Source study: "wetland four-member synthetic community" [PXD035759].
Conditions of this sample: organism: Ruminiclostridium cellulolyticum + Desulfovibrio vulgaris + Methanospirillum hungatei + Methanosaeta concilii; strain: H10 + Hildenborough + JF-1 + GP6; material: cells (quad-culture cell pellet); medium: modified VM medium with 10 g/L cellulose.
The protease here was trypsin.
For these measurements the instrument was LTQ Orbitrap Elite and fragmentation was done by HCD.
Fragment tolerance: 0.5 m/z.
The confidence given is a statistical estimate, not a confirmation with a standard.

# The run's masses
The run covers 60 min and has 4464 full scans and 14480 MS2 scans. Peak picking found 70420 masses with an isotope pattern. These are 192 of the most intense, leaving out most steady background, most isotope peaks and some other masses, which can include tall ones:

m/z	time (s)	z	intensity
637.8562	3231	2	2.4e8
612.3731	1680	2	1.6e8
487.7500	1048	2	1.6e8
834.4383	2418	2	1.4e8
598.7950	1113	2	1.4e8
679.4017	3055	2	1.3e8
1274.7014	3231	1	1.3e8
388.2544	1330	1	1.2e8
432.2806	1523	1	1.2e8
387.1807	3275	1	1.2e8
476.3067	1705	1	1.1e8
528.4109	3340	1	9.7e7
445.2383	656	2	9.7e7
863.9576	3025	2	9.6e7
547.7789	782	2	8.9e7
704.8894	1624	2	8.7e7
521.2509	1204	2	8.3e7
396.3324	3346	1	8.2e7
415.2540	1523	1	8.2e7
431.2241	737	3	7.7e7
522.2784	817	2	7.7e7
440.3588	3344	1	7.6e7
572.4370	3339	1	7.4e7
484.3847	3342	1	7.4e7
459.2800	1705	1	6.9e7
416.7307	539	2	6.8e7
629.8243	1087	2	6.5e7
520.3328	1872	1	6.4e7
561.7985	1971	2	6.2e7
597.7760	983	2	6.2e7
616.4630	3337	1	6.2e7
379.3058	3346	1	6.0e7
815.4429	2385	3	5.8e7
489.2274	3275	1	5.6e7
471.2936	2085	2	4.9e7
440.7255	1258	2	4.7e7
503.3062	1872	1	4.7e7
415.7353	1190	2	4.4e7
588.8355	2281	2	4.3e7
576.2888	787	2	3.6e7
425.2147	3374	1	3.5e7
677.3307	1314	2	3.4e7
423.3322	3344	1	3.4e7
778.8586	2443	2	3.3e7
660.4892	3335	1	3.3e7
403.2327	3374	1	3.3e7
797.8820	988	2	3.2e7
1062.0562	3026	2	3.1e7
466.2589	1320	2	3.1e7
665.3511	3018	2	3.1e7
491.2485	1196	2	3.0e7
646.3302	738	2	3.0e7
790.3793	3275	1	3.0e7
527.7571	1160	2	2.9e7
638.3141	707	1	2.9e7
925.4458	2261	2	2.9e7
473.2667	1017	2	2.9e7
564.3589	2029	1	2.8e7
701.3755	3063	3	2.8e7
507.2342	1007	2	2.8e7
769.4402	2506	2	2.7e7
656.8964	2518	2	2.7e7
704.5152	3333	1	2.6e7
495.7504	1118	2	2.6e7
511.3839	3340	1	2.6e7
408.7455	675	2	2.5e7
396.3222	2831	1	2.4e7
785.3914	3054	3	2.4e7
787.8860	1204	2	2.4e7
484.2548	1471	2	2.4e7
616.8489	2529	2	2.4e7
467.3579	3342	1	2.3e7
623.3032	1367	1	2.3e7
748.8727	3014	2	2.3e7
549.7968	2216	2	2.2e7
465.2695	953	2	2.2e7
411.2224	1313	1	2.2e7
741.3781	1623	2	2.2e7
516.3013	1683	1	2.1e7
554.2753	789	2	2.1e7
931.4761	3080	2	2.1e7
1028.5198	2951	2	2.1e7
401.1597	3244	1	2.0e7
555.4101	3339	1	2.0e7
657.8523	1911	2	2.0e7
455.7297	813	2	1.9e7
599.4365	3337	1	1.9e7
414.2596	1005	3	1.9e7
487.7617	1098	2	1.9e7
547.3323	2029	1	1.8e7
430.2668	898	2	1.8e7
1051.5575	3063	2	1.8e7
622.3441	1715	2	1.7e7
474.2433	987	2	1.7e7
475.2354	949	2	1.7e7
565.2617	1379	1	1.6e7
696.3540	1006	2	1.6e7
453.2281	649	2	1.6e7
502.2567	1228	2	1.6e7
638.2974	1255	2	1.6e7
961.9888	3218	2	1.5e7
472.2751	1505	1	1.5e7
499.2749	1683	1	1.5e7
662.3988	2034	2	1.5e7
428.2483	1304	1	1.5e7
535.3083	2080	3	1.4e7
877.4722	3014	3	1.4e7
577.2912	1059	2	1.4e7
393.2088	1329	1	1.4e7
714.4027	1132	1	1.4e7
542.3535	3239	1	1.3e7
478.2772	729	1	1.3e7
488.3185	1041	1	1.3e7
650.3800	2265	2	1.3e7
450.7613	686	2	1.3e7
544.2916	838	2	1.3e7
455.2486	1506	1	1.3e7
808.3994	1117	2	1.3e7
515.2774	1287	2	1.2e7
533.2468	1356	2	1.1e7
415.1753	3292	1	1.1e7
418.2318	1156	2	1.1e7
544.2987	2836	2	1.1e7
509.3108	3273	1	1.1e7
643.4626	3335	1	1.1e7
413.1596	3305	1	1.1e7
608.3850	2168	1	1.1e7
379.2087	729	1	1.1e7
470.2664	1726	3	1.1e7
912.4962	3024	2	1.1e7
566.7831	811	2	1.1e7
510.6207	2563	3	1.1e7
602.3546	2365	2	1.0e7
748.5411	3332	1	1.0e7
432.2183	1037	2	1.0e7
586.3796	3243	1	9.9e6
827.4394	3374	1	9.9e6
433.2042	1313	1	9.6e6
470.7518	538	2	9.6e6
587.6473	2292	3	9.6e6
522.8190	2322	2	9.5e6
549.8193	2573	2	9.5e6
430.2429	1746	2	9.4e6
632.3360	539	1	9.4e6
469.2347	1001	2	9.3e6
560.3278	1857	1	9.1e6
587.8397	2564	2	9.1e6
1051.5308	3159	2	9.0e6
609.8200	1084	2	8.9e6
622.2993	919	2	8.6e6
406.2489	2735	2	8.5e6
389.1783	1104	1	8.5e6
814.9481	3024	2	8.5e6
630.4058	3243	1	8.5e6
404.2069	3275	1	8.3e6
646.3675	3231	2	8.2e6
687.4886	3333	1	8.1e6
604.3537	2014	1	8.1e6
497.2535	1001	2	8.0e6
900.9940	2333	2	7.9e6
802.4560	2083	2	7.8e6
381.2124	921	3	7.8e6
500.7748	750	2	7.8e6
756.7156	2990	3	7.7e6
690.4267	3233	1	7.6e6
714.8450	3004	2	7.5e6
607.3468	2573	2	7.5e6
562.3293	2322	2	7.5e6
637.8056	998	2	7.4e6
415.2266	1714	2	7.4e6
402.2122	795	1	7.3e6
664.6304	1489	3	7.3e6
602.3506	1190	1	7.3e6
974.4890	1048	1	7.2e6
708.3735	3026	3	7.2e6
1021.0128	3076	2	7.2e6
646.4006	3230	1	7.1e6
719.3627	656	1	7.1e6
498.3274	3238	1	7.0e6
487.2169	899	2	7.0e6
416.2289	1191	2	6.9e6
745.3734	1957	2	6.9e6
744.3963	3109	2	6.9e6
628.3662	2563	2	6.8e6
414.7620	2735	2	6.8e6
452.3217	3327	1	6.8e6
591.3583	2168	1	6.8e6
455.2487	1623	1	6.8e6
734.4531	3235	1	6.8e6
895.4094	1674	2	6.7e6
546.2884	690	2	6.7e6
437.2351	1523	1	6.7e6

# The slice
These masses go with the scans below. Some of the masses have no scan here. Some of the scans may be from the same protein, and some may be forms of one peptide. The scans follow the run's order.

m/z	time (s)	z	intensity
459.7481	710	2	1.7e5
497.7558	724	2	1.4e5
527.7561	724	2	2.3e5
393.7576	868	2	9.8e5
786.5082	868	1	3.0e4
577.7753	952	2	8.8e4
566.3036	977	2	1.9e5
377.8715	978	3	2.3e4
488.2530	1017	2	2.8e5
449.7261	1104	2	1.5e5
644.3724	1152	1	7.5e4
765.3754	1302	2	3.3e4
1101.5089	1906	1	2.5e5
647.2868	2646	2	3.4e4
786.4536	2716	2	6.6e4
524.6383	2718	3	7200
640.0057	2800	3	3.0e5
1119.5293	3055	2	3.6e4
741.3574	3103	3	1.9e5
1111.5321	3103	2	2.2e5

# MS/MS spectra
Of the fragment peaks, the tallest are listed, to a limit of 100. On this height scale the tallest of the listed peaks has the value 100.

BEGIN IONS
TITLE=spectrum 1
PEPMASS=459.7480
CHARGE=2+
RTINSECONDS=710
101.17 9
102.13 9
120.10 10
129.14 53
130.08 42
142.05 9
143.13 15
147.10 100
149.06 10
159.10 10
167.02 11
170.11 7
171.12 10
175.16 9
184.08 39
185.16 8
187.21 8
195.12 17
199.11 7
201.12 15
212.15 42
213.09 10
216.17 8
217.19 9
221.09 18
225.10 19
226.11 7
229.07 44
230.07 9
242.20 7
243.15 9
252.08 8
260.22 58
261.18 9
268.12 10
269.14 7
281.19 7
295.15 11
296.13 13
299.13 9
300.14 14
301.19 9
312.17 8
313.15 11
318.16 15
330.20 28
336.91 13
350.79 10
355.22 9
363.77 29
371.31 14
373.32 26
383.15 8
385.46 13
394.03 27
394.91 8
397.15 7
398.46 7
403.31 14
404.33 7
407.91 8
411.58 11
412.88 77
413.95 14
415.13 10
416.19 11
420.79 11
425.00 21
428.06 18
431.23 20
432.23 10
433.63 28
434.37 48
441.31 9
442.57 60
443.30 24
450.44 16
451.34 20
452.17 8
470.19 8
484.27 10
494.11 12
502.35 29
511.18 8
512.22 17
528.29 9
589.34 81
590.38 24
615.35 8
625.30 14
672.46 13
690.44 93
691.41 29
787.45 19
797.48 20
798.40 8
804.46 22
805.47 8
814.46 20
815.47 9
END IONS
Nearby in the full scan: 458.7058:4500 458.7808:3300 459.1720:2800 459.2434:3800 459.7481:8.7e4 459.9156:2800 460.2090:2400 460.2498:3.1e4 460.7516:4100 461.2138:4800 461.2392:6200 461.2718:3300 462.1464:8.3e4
Ions assigned:
147.10,y1
260.22,y2
373.32,y3
502.35,y4
589.34,y5
690.44,y6
804.46,y7
229.07,b2
330.20,b3
129.14,y1-H2O
242.20,y2-H2O
787.45,y7-NH3
212.15,b2-NH3
312.17,b3-H2O
313.15,b3-NH3
201.12,a2
590.38,y5 M+1
691.41,y6 M+1
805.47,y7 M+1
Best candidate: NNTSEIIK
Est. probability: 99%
Protein: Ribosomal RNA small subunit methyltransferase A (rsmA, B8I4K5)

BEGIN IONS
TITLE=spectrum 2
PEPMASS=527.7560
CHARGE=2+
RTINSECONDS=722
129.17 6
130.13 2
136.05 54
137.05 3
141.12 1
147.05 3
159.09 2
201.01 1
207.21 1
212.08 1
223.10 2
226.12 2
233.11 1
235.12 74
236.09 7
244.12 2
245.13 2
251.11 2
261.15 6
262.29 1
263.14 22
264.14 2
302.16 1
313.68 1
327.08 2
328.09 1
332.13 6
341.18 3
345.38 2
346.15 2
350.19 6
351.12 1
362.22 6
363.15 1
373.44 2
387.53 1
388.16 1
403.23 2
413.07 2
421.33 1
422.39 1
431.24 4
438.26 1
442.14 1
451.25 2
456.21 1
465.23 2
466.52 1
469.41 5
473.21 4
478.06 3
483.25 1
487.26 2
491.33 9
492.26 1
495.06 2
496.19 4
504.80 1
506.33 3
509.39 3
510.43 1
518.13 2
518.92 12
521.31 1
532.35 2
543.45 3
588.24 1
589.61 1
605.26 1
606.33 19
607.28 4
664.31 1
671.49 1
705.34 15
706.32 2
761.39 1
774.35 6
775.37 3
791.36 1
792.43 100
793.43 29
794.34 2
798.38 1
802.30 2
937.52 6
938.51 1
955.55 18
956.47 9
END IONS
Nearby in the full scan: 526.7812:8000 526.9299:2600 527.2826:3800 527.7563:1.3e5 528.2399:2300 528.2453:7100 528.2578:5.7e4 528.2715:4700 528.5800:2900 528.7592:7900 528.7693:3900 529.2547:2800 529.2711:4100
Ions assigned:
147.05,y1
261.15,y2
362.22,y3
491.33,y4
606.33,y5
705.34,y6
792.43,y7
955.55,y8
263.14,b2
350.19,b3
794.34,b7
129.17,y1-H2O
473.21,y4-H2O
774.35,y7-H2O
937.52,y8-H2O
245.13,b2-H2O
332.13,b3-H2O
431.24,b4-H2O
235.12,a2
518.92,parent-H2O++
136.05,imm Y
351.12,b3 M+1
363.15,y3 M+1
492.26,y4 M+1
607.28,y5 M+1
706.32,y6 M+1
793.43,y7 M+1
938.51,y8-H2O M+1
956.47,y8 M+1
Best candidate: VYSVDETNK
Est. probability: 99%
Protein: Uncharacterized protein (Ccel_3043, B8I903)

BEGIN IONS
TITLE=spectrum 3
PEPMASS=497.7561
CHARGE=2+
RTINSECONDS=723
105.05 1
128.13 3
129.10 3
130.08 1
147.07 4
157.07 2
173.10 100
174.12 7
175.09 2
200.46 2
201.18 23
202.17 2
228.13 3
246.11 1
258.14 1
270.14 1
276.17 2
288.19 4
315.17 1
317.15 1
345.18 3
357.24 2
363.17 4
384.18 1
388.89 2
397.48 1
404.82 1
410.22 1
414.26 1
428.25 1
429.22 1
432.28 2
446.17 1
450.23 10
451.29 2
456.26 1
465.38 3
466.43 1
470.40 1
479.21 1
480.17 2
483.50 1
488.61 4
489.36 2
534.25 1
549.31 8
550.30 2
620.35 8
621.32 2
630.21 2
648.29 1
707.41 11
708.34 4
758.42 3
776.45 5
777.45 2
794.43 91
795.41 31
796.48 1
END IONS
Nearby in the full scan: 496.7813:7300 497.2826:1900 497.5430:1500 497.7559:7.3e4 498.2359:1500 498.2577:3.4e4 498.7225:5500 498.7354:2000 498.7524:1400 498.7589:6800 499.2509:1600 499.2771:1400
Ions assigned:
147.07,y1
276.17,y2
363.17,y3
450.23,y4
549.31,y5
620.35,y6
707.41,y7
794.43,y8
201.18,b2
288.19,b3
129.10,y1-H2O
776.45,y8-H2O
173.10,a2
451.29,y4 M+1
550.30,y5 M+1
621.32,y6 M+1
708.34,y7 M+1
777.45,y8-H2O M+1
795.41,y8 M+1
Best candidate: SISSAVSSEK
Est. probability: 99%
Protein: RsgI N-terminal anti-sigma domain-containing protein (Ccel_1740, B8I2U8)

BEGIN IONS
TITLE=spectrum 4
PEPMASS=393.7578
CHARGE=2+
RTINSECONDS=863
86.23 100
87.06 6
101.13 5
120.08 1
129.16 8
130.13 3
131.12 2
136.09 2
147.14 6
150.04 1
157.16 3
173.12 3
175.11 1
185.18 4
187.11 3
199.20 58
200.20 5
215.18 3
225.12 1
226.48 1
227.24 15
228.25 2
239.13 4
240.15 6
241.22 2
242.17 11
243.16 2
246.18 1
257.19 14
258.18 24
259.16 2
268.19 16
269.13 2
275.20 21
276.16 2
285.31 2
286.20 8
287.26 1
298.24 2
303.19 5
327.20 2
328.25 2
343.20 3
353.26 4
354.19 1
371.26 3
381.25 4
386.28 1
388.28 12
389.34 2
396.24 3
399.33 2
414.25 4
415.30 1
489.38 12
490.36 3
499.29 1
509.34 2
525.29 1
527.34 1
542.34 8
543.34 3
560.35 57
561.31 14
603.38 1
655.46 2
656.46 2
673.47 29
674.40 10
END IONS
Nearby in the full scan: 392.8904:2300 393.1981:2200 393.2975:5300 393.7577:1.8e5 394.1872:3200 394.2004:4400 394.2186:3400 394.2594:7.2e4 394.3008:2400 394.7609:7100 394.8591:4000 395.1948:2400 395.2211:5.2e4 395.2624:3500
Ions assigned:
147.14,y1
275.20,y2
388.28,y3
489.38,y4
560.35,y5
673.47,y6
227.24,b2
399.33,b4
129.16,y1-H2O
257.19,y2-H2O
258.18,y2-NH3
542.34,y5-H2O
655.46,y6-H2O
381.25,b4-H2O
199.20,a2
389.34,y3 M+1
490.36,y4 M+1
561.31,y5 M+1
674.40,y6 M+1
Best candidate: ILATIQK
Est. probability: 98%
Protein: DNA-directed RNA polymerase subunit beta (rpoB, B8I5N2)

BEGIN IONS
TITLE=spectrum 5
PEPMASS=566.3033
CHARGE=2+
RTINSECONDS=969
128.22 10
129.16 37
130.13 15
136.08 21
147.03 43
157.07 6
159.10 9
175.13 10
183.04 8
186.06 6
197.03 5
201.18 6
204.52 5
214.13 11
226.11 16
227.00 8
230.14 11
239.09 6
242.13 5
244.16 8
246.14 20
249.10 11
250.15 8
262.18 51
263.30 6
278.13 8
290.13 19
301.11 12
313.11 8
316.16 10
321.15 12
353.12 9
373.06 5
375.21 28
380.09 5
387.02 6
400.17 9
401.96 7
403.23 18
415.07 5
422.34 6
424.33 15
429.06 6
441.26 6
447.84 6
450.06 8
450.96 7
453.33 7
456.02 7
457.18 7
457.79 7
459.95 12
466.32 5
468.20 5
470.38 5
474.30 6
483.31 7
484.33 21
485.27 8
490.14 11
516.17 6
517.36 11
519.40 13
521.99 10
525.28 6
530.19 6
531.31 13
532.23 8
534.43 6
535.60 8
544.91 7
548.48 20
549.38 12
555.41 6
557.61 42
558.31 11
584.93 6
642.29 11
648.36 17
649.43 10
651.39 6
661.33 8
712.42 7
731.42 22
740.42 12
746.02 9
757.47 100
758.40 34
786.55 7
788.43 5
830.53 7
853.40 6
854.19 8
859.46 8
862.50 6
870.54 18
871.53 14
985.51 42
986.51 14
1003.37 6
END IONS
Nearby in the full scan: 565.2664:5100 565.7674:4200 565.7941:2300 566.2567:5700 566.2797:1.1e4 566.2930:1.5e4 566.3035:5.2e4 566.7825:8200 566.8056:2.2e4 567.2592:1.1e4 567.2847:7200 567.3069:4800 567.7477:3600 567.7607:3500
Ions assigned:
147.03,y1
262.18,y2
375.21,y3
490.14,y4
648.36,y6
862.50,y8
484.33,b4
555.41,b5
642.29,b6
757.47,b7
870.54,b8
985.51,b9
244.16,y2-H2O
466.32,b4-H2O
740.42,b7-NH3
853.40,b8-NH3
129.16,a1
242.13,a2
557.61,parent-H2O++
485.27,b4 M+1
758.40,b7 M+1
986.51,b9 M+1
Best candidate: RIVDASDIDK
Est. probability: 99%
Protein: Ribosomal RNA small subunit methyltransferase A (rsmA, B8I4K5)

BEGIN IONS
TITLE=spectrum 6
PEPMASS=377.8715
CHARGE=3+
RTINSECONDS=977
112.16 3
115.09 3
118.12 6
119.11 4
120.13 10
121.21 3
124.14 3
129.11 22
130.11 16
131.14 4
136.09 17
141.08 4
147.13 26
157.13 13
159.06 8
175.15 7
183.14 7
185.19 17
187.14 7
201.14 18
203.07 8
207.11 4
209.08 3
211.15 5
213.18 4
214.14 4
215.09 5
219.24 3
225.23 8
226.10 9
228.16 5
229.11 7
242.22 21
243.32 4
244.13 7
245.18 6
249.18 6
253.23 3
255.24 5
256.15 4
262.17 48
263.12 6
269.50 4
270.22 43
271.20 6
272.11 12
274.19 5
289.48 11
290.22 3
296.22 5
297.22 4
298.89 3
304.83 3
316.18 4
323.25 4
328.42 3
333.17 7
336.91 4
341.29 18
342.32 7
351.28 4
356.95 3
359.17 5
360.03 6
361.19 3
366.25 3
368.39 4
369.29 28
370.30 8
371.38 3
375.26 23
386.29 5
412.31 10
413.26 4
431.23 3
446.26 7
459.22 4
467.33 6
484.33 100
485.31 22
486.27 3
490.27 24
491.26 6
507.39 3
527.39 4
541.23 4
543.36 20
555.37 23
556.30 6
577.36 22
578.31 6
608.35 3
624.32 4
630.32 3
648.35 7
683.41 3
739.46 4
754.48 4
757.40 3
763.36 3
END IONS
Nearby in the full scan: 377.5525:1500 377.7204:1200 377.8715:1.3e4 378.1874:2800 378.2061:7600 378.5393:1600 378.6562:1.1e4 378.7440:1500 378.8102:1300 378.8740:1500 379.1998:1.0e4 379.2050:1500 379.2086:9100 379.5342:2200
The same neutral mass as scan 5, at another charge and at about the same time. Shared peaks include that scan's b4, b5, b7, y1, y2, y3, y4 and y6.
Ions assigned:
147.13,y1
262.17,y2
375.26,y3
490.27,y4
577.36,y5
289.48,y5++
648.35,y6
763.36,y7
270.22,b2
136.09,b2++
369.29,b3
185.19,b3++
484.33,b4
555.37,b5
757.40,b7
242.22,a2
341.29,a3
129.11,a1 or y1-H2O
370.30,b3 M+1
485.31,b4 M+1
491.26,y4 M+1
556.30,b5 M+1
578.31,y5 M+1
Best candidate: RIVDASDIDK
Est. probability: 99%
Protein: Ribosomal RNA small subunit methyltransferase A (rsmA, B8I4K5)

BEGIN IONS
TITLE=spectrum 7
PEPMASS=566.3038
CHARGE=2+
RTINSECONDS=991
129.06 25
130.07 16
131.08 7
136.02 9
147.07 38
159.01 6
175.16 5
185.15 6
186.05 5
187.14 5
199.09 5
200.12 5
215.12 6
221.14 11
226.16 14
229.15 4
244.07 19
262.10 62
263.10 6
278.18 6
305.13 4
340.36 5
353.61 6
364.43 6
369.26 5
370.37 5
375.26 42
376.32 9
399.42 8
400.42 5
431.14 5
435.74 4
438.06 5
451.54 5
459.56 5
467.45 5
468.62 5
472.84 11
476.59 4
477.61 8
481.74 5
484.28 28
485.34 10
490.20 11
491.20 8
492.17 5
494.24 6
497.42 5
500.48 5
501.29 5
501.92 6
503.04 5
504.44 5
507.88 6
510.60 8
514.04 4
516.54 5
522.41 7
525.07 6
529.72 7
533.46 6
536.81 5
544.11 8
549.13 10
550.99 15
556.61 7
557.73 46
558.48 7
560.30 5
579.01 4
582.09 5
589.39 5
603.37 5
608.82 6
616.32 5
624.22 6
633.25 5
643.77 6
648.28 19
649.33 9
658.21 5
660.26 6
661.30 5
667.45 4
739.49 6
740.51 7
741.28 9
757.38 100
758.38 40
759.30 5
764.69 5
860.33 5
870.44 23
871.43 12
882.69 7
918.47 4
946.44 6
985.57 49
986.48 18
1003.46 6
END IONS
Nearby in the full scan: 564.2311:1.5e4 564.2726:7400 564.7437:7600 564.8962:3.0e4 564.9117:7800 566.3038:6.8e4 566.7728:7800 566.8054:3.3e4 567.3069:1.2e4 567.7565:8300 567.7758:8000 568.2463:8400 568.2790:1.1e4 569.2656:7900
The same neutral mass as scan 6, in a different charge state and at about the same time. The peaks in common include scan 6's b3, b4, b7, y1, y2, y3, y4 and y6.
Ions assigned:
147.07,y1
262.10,y2
375.26,y3
490.20,y4
648.28,y6
369.26,b3
484.28,b4
757.38,b7
870.44,b8
985.57,b9
244.07,y2-H2O
129.06,a1 or y1-H2O
376.32,y3 M+1
485.34,b4 M+1
649.33,y6 M+1
758.38,b7 M+1
871.43,b8 M+1
986.48,b9 M+1
Best candidate: RIVDASDIDK
Est. probability: 99%
Protein: Ribosomal RNA small subunit methyltransferase A (rsmA, B8I4K5)

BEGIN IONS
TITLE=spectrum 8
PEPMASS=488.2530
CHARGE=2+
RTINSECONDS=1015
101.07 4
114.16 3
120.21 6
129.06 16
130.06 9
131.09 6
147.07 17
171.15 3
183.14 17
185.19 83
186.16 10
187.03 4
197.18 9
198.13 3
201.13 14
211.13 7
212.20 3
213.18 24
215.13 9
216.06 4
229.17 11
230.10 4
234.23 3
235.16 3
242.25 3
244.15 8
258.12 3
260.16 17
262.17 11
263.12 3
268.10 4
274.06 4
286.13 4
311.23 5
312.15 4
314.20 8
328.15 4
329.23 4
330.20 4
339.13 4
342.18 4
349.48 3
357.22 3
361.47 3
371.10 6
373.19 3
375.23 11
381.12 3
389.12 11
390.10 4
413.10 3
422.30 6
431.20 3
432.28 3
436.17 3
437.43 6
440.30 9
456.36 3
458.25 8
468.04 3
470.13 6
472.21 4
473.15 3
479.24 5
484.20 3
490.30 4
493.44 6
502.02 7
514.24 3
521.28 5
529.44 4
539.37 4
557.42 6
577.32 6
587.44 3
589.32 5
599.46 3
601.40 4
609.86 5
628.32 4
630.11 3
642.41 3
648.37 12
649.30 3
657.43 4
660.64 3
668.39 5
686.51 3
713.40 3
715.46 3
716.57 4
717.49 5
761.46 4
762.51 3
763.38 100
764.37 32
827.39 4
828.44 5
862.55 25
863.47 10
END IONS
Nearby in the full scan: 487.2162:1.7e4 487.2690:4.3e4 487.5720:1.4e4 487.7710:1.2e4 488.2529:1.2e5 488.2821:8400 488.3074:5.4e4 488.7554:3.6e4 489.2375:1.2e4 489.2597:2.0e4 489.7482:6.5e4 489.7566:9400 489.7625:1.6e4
Against scan 5, the neutral mass is about 156.10 Da lighter. Recurring here: that scan's y1, y2, y3, y4, y6 and y8. Moved by the same mass: scan 5's b4 to 328.15 (b3 here), b7 to 601.40 (b6 here).
Ions assigned:
147.07,y1
262.17,y2
375.23,y3
490.30,y4
577.32,y5
648.37,y6
763.38,y7
862.55,y8
213.18,b2
328.15,b3
601.40,b6
129.06,y1-H2O
244.15,y2-H2O
357.22,y3-H2O
185.19,a2
649.30,y6 M+1
764.37,y7 M+1
863.47,y8 M+1
Best candidate: IVDASDIDK
Est. probability: 99%
Protein: Ribosomal RNA small subunit methyltransferase A (rsmA, B8I4K5)

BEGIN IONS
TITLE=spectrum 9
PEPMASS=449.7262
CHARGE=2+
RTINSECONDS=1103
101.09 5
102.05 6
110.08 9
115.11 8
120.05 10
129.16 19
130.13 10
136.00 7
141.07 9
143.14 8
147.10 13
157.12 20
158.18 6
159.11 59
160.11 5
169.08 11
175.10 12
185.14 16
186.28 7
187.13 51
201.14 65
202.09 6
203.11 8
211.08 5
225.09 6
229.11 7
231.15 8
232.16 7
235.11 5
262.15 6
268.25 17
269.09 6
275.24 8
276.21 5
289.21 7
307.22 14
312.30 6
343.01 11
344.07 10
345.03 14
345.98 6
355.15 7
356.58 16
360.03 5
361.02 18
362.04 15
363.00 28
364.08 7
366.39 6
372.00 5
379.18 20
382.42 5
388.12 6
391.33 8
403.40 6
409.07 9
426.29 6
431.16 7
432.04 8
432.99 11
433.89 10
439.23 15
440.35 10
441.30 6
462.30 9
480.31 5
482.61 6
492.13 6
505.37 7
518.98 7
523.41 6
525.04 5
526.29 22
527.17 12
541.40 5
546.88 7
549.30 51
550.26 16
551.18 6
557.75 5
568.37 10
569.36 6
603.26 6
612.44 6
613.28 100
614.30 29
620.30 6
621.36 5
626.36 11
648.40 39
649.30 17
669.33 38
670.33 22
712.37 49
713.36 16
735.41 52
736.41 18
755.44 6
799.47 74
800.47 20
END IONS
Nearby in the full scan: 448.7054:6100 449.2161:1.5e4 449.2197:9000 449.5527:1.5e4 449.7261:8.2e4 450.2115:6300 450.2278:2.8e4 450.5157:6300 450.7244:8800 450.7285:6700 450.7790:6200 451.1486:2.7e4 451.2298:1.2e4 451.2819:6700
Ions assigned:
175.10,y1
232.16,y2
379.18,y3
526.29,y4
613.28,y5
307.22,y5++
712.37,y6
799.47,y7
187.13,b2
157.12,y1-H2O
169.08,b2-H2O
268.25,b3-H2O
355.15,b4-H2O
159.11,a2
120.05,imm F
614.30,y5 M+1
713.36,y6 M+1
800.47,y7 M+1
Best candidate: VSVSM[+15.9949]FGR
Est. probability: 99%
Protein: Transcription termination/antitermination protein NusG (nusG, B8I5B4)

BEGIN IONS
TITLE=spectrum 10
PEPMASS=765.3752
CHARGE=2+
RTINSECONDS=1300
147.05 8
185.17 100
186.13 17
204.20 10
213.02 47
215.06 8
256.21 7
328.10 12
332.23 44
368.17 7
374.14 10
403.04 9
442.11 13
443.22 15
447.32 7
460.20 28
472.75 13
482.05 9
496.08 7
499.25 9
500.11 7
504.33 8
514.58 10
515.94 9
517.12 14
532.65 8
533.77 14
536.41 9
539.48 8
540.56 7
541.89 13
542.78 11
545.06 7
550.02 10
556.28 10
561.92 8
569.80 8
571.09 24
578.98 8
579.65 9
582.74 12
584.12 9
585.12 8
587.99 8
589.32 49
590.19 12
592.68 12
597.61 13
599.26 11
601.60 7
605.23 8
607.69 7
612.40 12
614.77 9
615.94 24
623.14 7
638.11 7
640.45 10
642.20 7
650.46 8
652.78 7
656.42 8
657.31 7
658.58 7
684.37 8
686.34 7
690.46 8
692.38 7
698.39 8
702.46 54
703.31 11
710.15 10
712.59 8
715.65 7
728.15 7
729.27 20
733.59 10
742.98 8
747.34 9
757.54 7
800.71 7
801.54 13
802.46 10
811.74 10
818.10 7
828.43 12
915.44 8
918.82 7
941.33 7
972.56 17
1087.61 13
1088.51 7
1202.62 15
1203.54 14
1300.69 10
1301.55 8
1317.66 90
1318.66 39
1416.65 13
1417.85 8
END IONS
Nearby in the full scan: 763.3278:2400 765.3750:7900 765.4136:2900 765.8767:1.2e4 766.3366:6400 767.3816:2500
Ions assigned:
147.05,y1
204.20,y2
332.23,y4
460.20,y5
589.32,y6
702.46,y7
801.54,y8
915.44,y9
972.56,y10
1087.61,y11
1202.62,y12
1317.66,y13
1416.65,y14
213.02,b2
328.10,b3
443.22,b4
729.27,b7
828.43,b8
684.37,y7-H2O
185.17,a2
590.19,y6 M+1
703.31,y7 M+1
1088.51,y11 M+1
1203.54,y12 M+1
1318.66,y13 M+1
1417.85,y14 M+1
Best candidate: IVDDDGNVIEQGAGK
Est. probability: 99%
Protein: Uncharacterized protein (Ccel_3043, B8I903)

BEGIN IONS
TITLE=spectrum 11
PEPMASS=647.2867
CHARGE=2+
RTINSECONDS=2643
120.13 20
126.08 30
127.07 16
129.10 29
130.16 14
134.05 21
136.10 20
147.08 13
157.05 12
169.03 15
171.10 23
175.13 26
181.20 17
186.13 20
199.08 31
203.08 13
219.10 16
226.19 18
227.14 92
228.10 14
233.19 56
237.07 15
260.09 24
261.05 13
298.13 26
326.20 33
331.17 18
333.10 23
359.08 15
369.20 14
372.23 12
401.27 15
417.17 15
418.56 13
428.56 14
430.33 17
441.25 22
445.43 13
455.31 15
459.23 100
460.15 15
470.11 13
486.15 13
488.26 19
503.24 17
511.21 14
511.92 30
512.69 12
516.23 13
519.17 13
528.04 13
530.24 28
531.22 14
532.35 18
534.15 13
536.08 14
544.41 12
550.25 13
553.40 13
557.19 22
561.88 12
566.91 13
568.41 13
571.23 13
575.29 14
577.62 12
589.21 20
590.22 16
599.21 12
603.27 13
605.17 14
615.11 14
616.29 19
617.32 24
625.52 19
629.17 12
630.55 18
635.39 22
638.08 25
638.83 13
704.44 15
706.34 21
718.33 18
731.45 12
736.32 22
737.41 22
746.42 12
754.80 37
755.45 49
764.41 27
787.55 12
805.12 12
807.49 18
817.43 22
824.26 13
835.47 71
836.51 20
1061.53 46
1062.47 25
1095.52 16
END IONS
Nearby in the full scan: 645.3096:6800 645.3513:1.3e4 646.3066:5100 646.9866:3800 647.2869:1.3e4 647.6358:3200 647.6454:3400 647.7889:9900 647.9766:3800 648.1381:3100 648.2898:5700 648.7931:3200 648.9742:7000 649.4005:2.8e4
Ions assigned:
134.05,y1
233.19,y2
459.23,y4
530.24,y5
203.08,b2
260.09,b3
488.26,b5
617.32,b6
764.41,b7
835.47,b8
1061.53,b10
441.25,y4-H2O
746.42,b7-H2O
817.43,b8-H2O
175.13,a2
120.13,imm F
460.15,y4 M+1
836.51,b8 M+1
1062.47,b10 M+1
Best candidate: AMGVEEFAPEVD
Est. probability: 99%
Protein: Transcription termination/antitermination protein NusG (nusG, B8I5B4)

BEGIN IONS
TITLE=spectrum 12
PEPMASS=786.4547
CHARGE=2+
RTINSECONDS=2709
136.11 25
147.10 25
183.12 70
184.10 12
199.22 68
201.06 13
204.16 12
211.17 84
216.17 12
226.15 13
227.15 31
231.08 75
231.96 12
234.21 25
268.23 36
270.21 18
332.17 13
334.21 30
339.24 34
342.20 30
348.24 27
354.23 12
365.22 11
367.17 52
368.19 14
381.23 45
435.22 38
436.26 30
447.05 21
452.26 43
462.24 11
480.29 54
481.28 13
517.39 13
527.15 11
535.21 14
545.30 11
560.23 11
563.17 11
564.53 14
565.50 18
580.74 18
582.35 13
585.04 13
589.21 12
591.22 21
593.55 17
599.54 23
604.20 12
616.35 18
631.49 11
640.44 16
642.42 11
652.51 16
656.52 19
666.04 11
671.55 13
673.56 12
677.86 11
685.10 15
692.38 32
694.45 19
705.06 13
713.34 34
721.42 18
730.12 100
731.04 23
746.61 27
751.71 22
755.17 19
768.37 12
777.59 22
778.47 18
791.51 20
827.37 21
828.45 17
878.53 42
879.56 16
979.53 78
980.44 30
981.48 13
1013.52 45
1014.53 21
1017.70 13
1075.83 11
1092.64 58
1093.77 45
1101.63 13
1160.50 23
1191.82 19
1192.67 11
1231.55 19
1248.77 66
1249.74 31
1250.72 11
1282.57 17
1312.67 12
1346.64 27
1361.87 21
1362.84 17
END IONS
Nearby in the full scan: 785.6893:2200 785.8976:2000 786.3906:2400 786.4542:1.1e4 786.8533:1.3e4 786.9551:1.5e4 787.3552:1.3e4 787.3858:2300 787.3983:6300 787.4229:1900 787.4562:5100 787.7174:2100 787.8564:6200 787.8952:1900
Ions assigned:
147.10,y1
204.16,y2
348.24,y4
435.22,y5
591.22,y7
692.38,y8
791.51,y9
878.53,y10
979.53,y11
1092.64,y12
1191.82,y13
1248.77,y14
1361.87,y15
730.12,y16++
211.17,b2
381.23,b4
480.29,b5
593.55,b6
694.45,b7
462.24,b5-H2O
183.12,a2
565.50,a6
777.59,parent-H2O++
481.28,b5 M+1
879.56,y10 M+1
980.44,y11 M+1
1093.77,y12 M+1
1192.67,y13 M+1
1249.74,y14 M+1
1362.84,y15 M+1
Best candidate: IPLGVLTSVTGVSGSGK
Est. probability: 99%
Protein: UvrABC system protein A (uvrA, B8I431)

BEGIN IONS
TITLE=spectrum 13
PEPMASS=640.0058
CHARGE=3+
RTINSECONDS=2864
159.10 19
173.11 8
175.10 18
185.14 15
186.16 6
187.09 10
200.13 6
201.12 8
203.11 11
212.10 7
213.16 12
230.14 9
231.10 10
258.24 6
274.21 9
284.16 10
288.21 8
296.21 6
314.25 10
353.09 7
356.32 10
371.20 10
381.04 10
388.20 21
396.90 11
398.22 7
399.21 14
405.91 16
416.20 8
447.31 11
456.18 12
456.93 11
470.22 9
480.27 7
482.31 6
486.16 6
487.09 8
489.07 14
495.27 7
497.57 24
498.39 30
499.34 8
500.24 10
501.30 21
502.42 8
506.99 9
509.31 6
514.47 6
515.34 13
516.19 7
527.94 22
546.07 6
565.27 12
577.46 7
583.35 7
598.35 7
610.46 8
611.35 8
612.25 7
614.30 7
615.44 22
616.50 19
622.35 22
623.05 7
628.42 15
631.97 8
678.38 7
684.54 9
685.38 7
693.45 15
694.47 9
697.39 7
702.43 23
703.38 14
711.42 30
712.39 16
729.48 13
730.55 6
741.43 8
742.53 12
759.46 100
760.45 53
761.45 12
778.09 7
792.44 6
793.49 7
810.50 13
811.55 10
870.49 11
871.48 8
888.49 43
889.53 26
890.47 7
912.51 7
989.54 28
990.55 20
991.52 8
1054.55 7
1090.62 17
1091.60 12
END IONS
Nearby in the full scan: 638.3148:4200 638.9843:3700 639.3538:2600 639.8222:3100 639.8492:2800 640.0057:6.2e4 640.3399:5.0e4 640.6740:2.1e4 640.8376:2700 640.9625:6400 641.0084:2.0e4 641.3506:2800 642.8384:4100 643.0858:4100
Ions assigned: none made
Best candidate: no peptide assigned

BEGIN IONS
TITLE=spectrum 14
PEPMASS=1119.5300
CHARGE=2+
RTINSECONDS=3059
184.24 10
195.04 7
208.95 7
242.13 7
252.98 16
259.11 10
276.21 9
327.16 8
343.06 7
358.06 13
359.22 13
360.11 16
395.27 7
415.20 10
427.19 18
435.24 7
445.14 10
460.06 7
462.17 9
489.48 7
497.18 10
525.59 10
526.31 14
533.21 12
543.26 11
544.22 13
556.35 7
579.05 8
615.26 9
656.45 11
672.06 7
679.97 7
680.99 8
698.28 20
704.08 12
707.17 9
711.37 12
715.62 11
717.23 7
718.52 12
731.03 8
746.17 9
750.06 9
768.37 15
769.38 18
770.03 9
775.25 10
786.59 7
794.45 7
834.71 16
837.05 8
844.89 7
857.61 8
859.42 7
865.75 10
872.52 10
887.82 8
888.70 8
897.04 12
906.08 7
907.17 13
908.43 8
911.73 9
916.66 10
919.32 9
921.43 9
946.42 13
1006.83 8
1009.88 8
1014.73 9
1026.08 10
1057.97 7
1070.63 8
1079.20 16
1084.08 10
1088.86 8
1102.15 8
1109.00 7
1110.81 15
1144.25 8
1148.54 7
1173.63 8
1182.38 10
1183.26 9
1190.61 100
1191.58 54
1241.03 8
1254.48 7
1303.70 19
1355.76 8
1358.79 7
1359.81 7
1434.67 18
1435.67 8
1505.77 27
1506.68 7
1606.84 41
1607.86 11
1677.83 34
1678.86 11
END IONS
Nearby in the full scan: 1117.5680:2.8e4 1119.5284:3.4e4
Ions assigned:
360.11,y3
946.42,y8
1190.61,y10
1303.70,y11
1434.67,y12
1505.77,y13
1606.84,y14
1677.83,y15
276.21,b2
462.17,b4
1173.63,y10-NH3
259.11,b2-NH3
445.14,b4-NH3
543.26,b5-H2O
544.22,b5-NH3
615.26,b6-NH3
1110.81,parent-H2O++
1191.58,y10 M+1
1435.67,y12 M+1
1506.68,y13 M+1
1607.86,y14 M+1
1678.86,y15 M+1
Best candidate: QM[+15.9949]VSVATAMIPFLENDDANR
Est. probability: 99%
Protein: DNA-directed RNA polymerase subunit beta (rpoB, B8I5N2)

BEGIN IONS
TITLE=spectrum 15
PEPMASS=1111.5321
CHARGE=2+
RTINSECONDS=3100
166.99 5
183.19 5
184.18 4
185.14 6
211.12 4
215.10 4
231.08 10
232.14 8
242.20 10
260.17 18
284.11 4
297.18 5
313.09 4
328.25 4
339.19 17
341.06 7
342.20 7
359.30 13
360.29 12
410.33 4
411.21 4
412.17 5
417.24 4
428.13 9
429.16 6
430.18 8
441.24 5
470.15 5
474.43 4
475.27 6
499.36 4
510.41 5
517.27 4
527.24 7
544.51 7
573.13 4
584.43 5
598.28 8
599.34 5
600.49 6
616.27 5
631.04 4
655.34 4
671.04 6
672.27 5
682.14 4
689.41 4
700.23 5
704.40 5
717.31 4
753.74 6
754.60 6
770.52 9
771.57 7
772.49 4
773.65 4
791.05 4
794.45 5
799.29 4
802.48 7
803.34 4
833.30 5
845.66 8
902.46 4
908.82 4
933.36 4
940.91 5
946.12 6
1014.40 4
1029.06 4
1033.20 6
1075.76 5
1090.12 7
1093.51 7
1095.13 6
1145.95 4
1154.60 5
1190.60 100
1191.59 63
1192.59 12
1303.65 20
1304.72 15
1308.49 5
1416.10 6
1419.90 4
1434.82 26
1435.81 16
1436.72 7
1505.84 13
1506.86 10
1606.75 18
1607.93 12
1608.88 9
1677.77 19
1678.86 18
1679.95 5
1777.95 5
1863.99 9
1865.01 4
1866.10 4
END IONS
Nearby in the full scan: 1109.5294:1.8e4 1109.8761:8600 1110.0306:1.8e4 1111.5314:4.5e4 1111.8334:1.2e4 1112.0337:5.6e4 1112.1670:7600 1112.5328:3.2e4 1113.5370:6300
Relative to scan 14, this peptide measures about 16.00 Da lighter. Shared peaks include scan 14's y10, y11, y12, y13, y14 and y15. Moved by the same mass: scan 14's b2 to 260.17.
Ions assigned:
475.27,y4
704.40,y6
833.30,y7
1093.51,y9
1190.60,y10
1303.65,y11
1434.82,y12
1505.84,y13
1606.75,y14
1677.77,y15
1863.99,y17
260.17,b2
359.30,b3
616.27,b6
717.31,b7
242.20,b2-H2O
428.13,b4-H2O
527.24,b5-H2O
598.28,b6-H2O
770.52,b8-H2O
902.46,b9-NH3
517.27,a5
689.41,a7
1191.59,y10 M+1
1304.72,y11 M+1
1435.81,y12 M+1
1506.86,y13 M+1
1607.93,y14 M+1
1678.86,y15 M+1
1865.01,y17 M+1
Best candidate: QMVSVATAMIPFLENDDANR
Est. probability: 99%
Protein: DNA-directed RNA polymerase subunit beta (rpoB, B8I5N2)

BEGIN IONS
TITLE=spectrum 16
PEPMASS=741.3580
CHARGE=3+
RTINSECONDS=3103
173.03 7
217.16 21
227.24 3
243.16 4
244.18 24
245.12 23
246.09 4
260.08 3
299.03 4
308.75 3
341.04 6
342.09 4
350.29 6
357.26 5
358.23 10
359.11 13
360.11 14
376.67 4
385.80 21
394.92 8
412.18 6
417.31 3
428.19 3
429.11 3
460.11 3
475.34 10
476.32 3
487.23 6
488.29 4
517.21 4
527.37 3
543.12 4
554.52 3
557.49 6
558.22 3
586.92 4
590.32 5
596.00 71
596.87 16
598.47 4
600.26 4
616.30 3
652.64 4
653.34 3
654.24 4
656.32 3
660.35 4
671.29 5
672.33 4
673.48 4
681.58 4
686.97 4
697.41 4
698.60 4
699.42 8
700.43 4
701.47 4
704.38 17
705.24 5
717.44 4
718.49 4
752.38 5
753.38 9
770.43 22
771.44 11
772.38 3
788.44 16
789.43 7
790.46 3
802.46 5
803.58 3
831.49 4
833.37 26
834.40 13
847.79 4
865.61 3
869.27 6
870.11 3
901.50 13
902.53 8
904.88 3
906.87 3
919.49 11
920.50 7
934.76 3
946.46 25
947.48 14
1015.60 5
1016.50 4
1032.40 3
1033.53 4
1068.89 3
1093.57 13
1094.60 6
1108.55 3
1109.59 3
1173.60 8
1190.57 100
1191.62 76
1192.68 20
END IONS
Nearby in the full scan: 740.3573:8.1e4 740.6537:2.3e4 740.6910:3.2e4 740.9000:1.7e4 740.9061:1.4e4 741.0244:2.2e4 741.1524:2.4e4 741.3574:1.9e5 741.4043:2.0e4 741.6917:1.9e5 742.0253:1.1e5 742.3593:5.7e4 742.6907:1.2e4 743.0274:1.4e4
Same neutral mass as scan 15, in a different charge state and at about the same time. The peaks in common include scan 15's b3, b6, b7, y4, y6, y7, y9 and y10.
Ions assigned:
360.11,y3
475.34,y4
590.32,y5
704.38,y6
833.37,y7
946.46,y8
1093.57,y9
1190.57,y10
596.00,y10++
753.38,y13++
260.08,b2
359.11,b3
616.30,b6
717.44,b7
788.44,b8
394.92,b8++
919.49,b9
1173.60,y10-NH3
243.16,b2-NH3
428.19,b4-H2O
699.42,b7-H2O
770.43,b8-H2O
901.50,b9-H2O
476.32,y4 M+1
705.24,y6 M+1
789.43,b8 M+1
834.40,y7 M+1
902.53,b9-H2O M+1
920.50,b9 M+1
947.48,y8 M+1
1094.60,y9 M+1
1191.62,y10 M+1
Best candidate: QMVSVATAMIPFLENDDANR
Est. probability: 99%
Protein: DNA-directed RNA polymerase subunit beta (rpoB, B8I5N2)

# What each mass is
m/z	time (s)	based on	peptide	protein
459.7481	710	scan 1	NNTSEIIK	rsmA
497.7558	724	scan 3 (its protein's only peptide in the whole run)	SISSAVSSEK	RsgI N-terminal anti-sigma domain-containing protein (B8I2U8) (rests on one peptide)
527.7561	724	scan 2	VYSVDETNK	Uncharacterized protein (B8I903)
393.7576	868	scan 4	ILATIQK	rpoB
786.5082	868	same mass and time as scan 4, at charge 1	ILATIQK	rpoB
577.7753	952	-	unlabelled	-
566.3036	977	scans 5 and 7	RIVDASDIDK	rsmA
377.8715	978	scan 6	RIVDASDIDK	rsmA
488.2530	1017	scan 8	IVDASDIDK	rsmA
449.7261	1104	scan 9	VSVSM[+15.9949]FGR	nusG
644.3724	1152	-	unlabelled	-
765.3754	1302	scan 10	IVDDDGNVIEQGAGK	Uncharacterized protein (B8I903)
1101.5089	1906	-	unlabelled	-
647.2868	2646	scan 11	AMGVEEFAPEVD	nusG
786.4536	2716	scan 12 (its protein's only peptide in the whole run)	IPLGVLTSVTGVSGSGK	uvrA (rests on one peptide)
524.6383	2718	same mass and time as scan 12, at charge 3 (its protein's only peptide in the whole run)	IPLGVLTSVTGVSGSGK	uvrA (rests on one peptide)
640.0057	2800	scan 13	unlabelled	-
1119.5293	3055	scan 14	QM[+15.9949]VSVATAMIPFLENDDANR	rpoB
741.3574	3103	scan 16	QMVSVATAMIPFLENDDANR	rpoB
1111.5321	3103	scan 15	QMVSVATAMIPFLENDDANR	rpoB

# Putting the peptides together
- Scans 1, 5, 6, 7 and 8: 3 peptides of Ribosomal RNA small subunit methyltransferase A (rsmA, B8I4K5). These scans cover residues 4-11 and 34-43 of its 290 residues.
- Scans 2 and 10: 2 peptides of Uncharacterized protein (Ccel_3043, B8I903). These scans cover residues 9-17 and 27-41 of its 91 residues.
- Scans 4, 14, 15 and 16: 2 peptides of DNA-directed RNA polymerase subunit beta (rpoB, B8I5N2). These scans cover residues 216-222 and 636-655 of its 1246 residues.
- Scans 9 and 11: 2 peptides of Transcription termination/antitermination protein NusG (nusG, B8I5B4). These scans cover residues 107-118 and 151-158 of its 172 residues.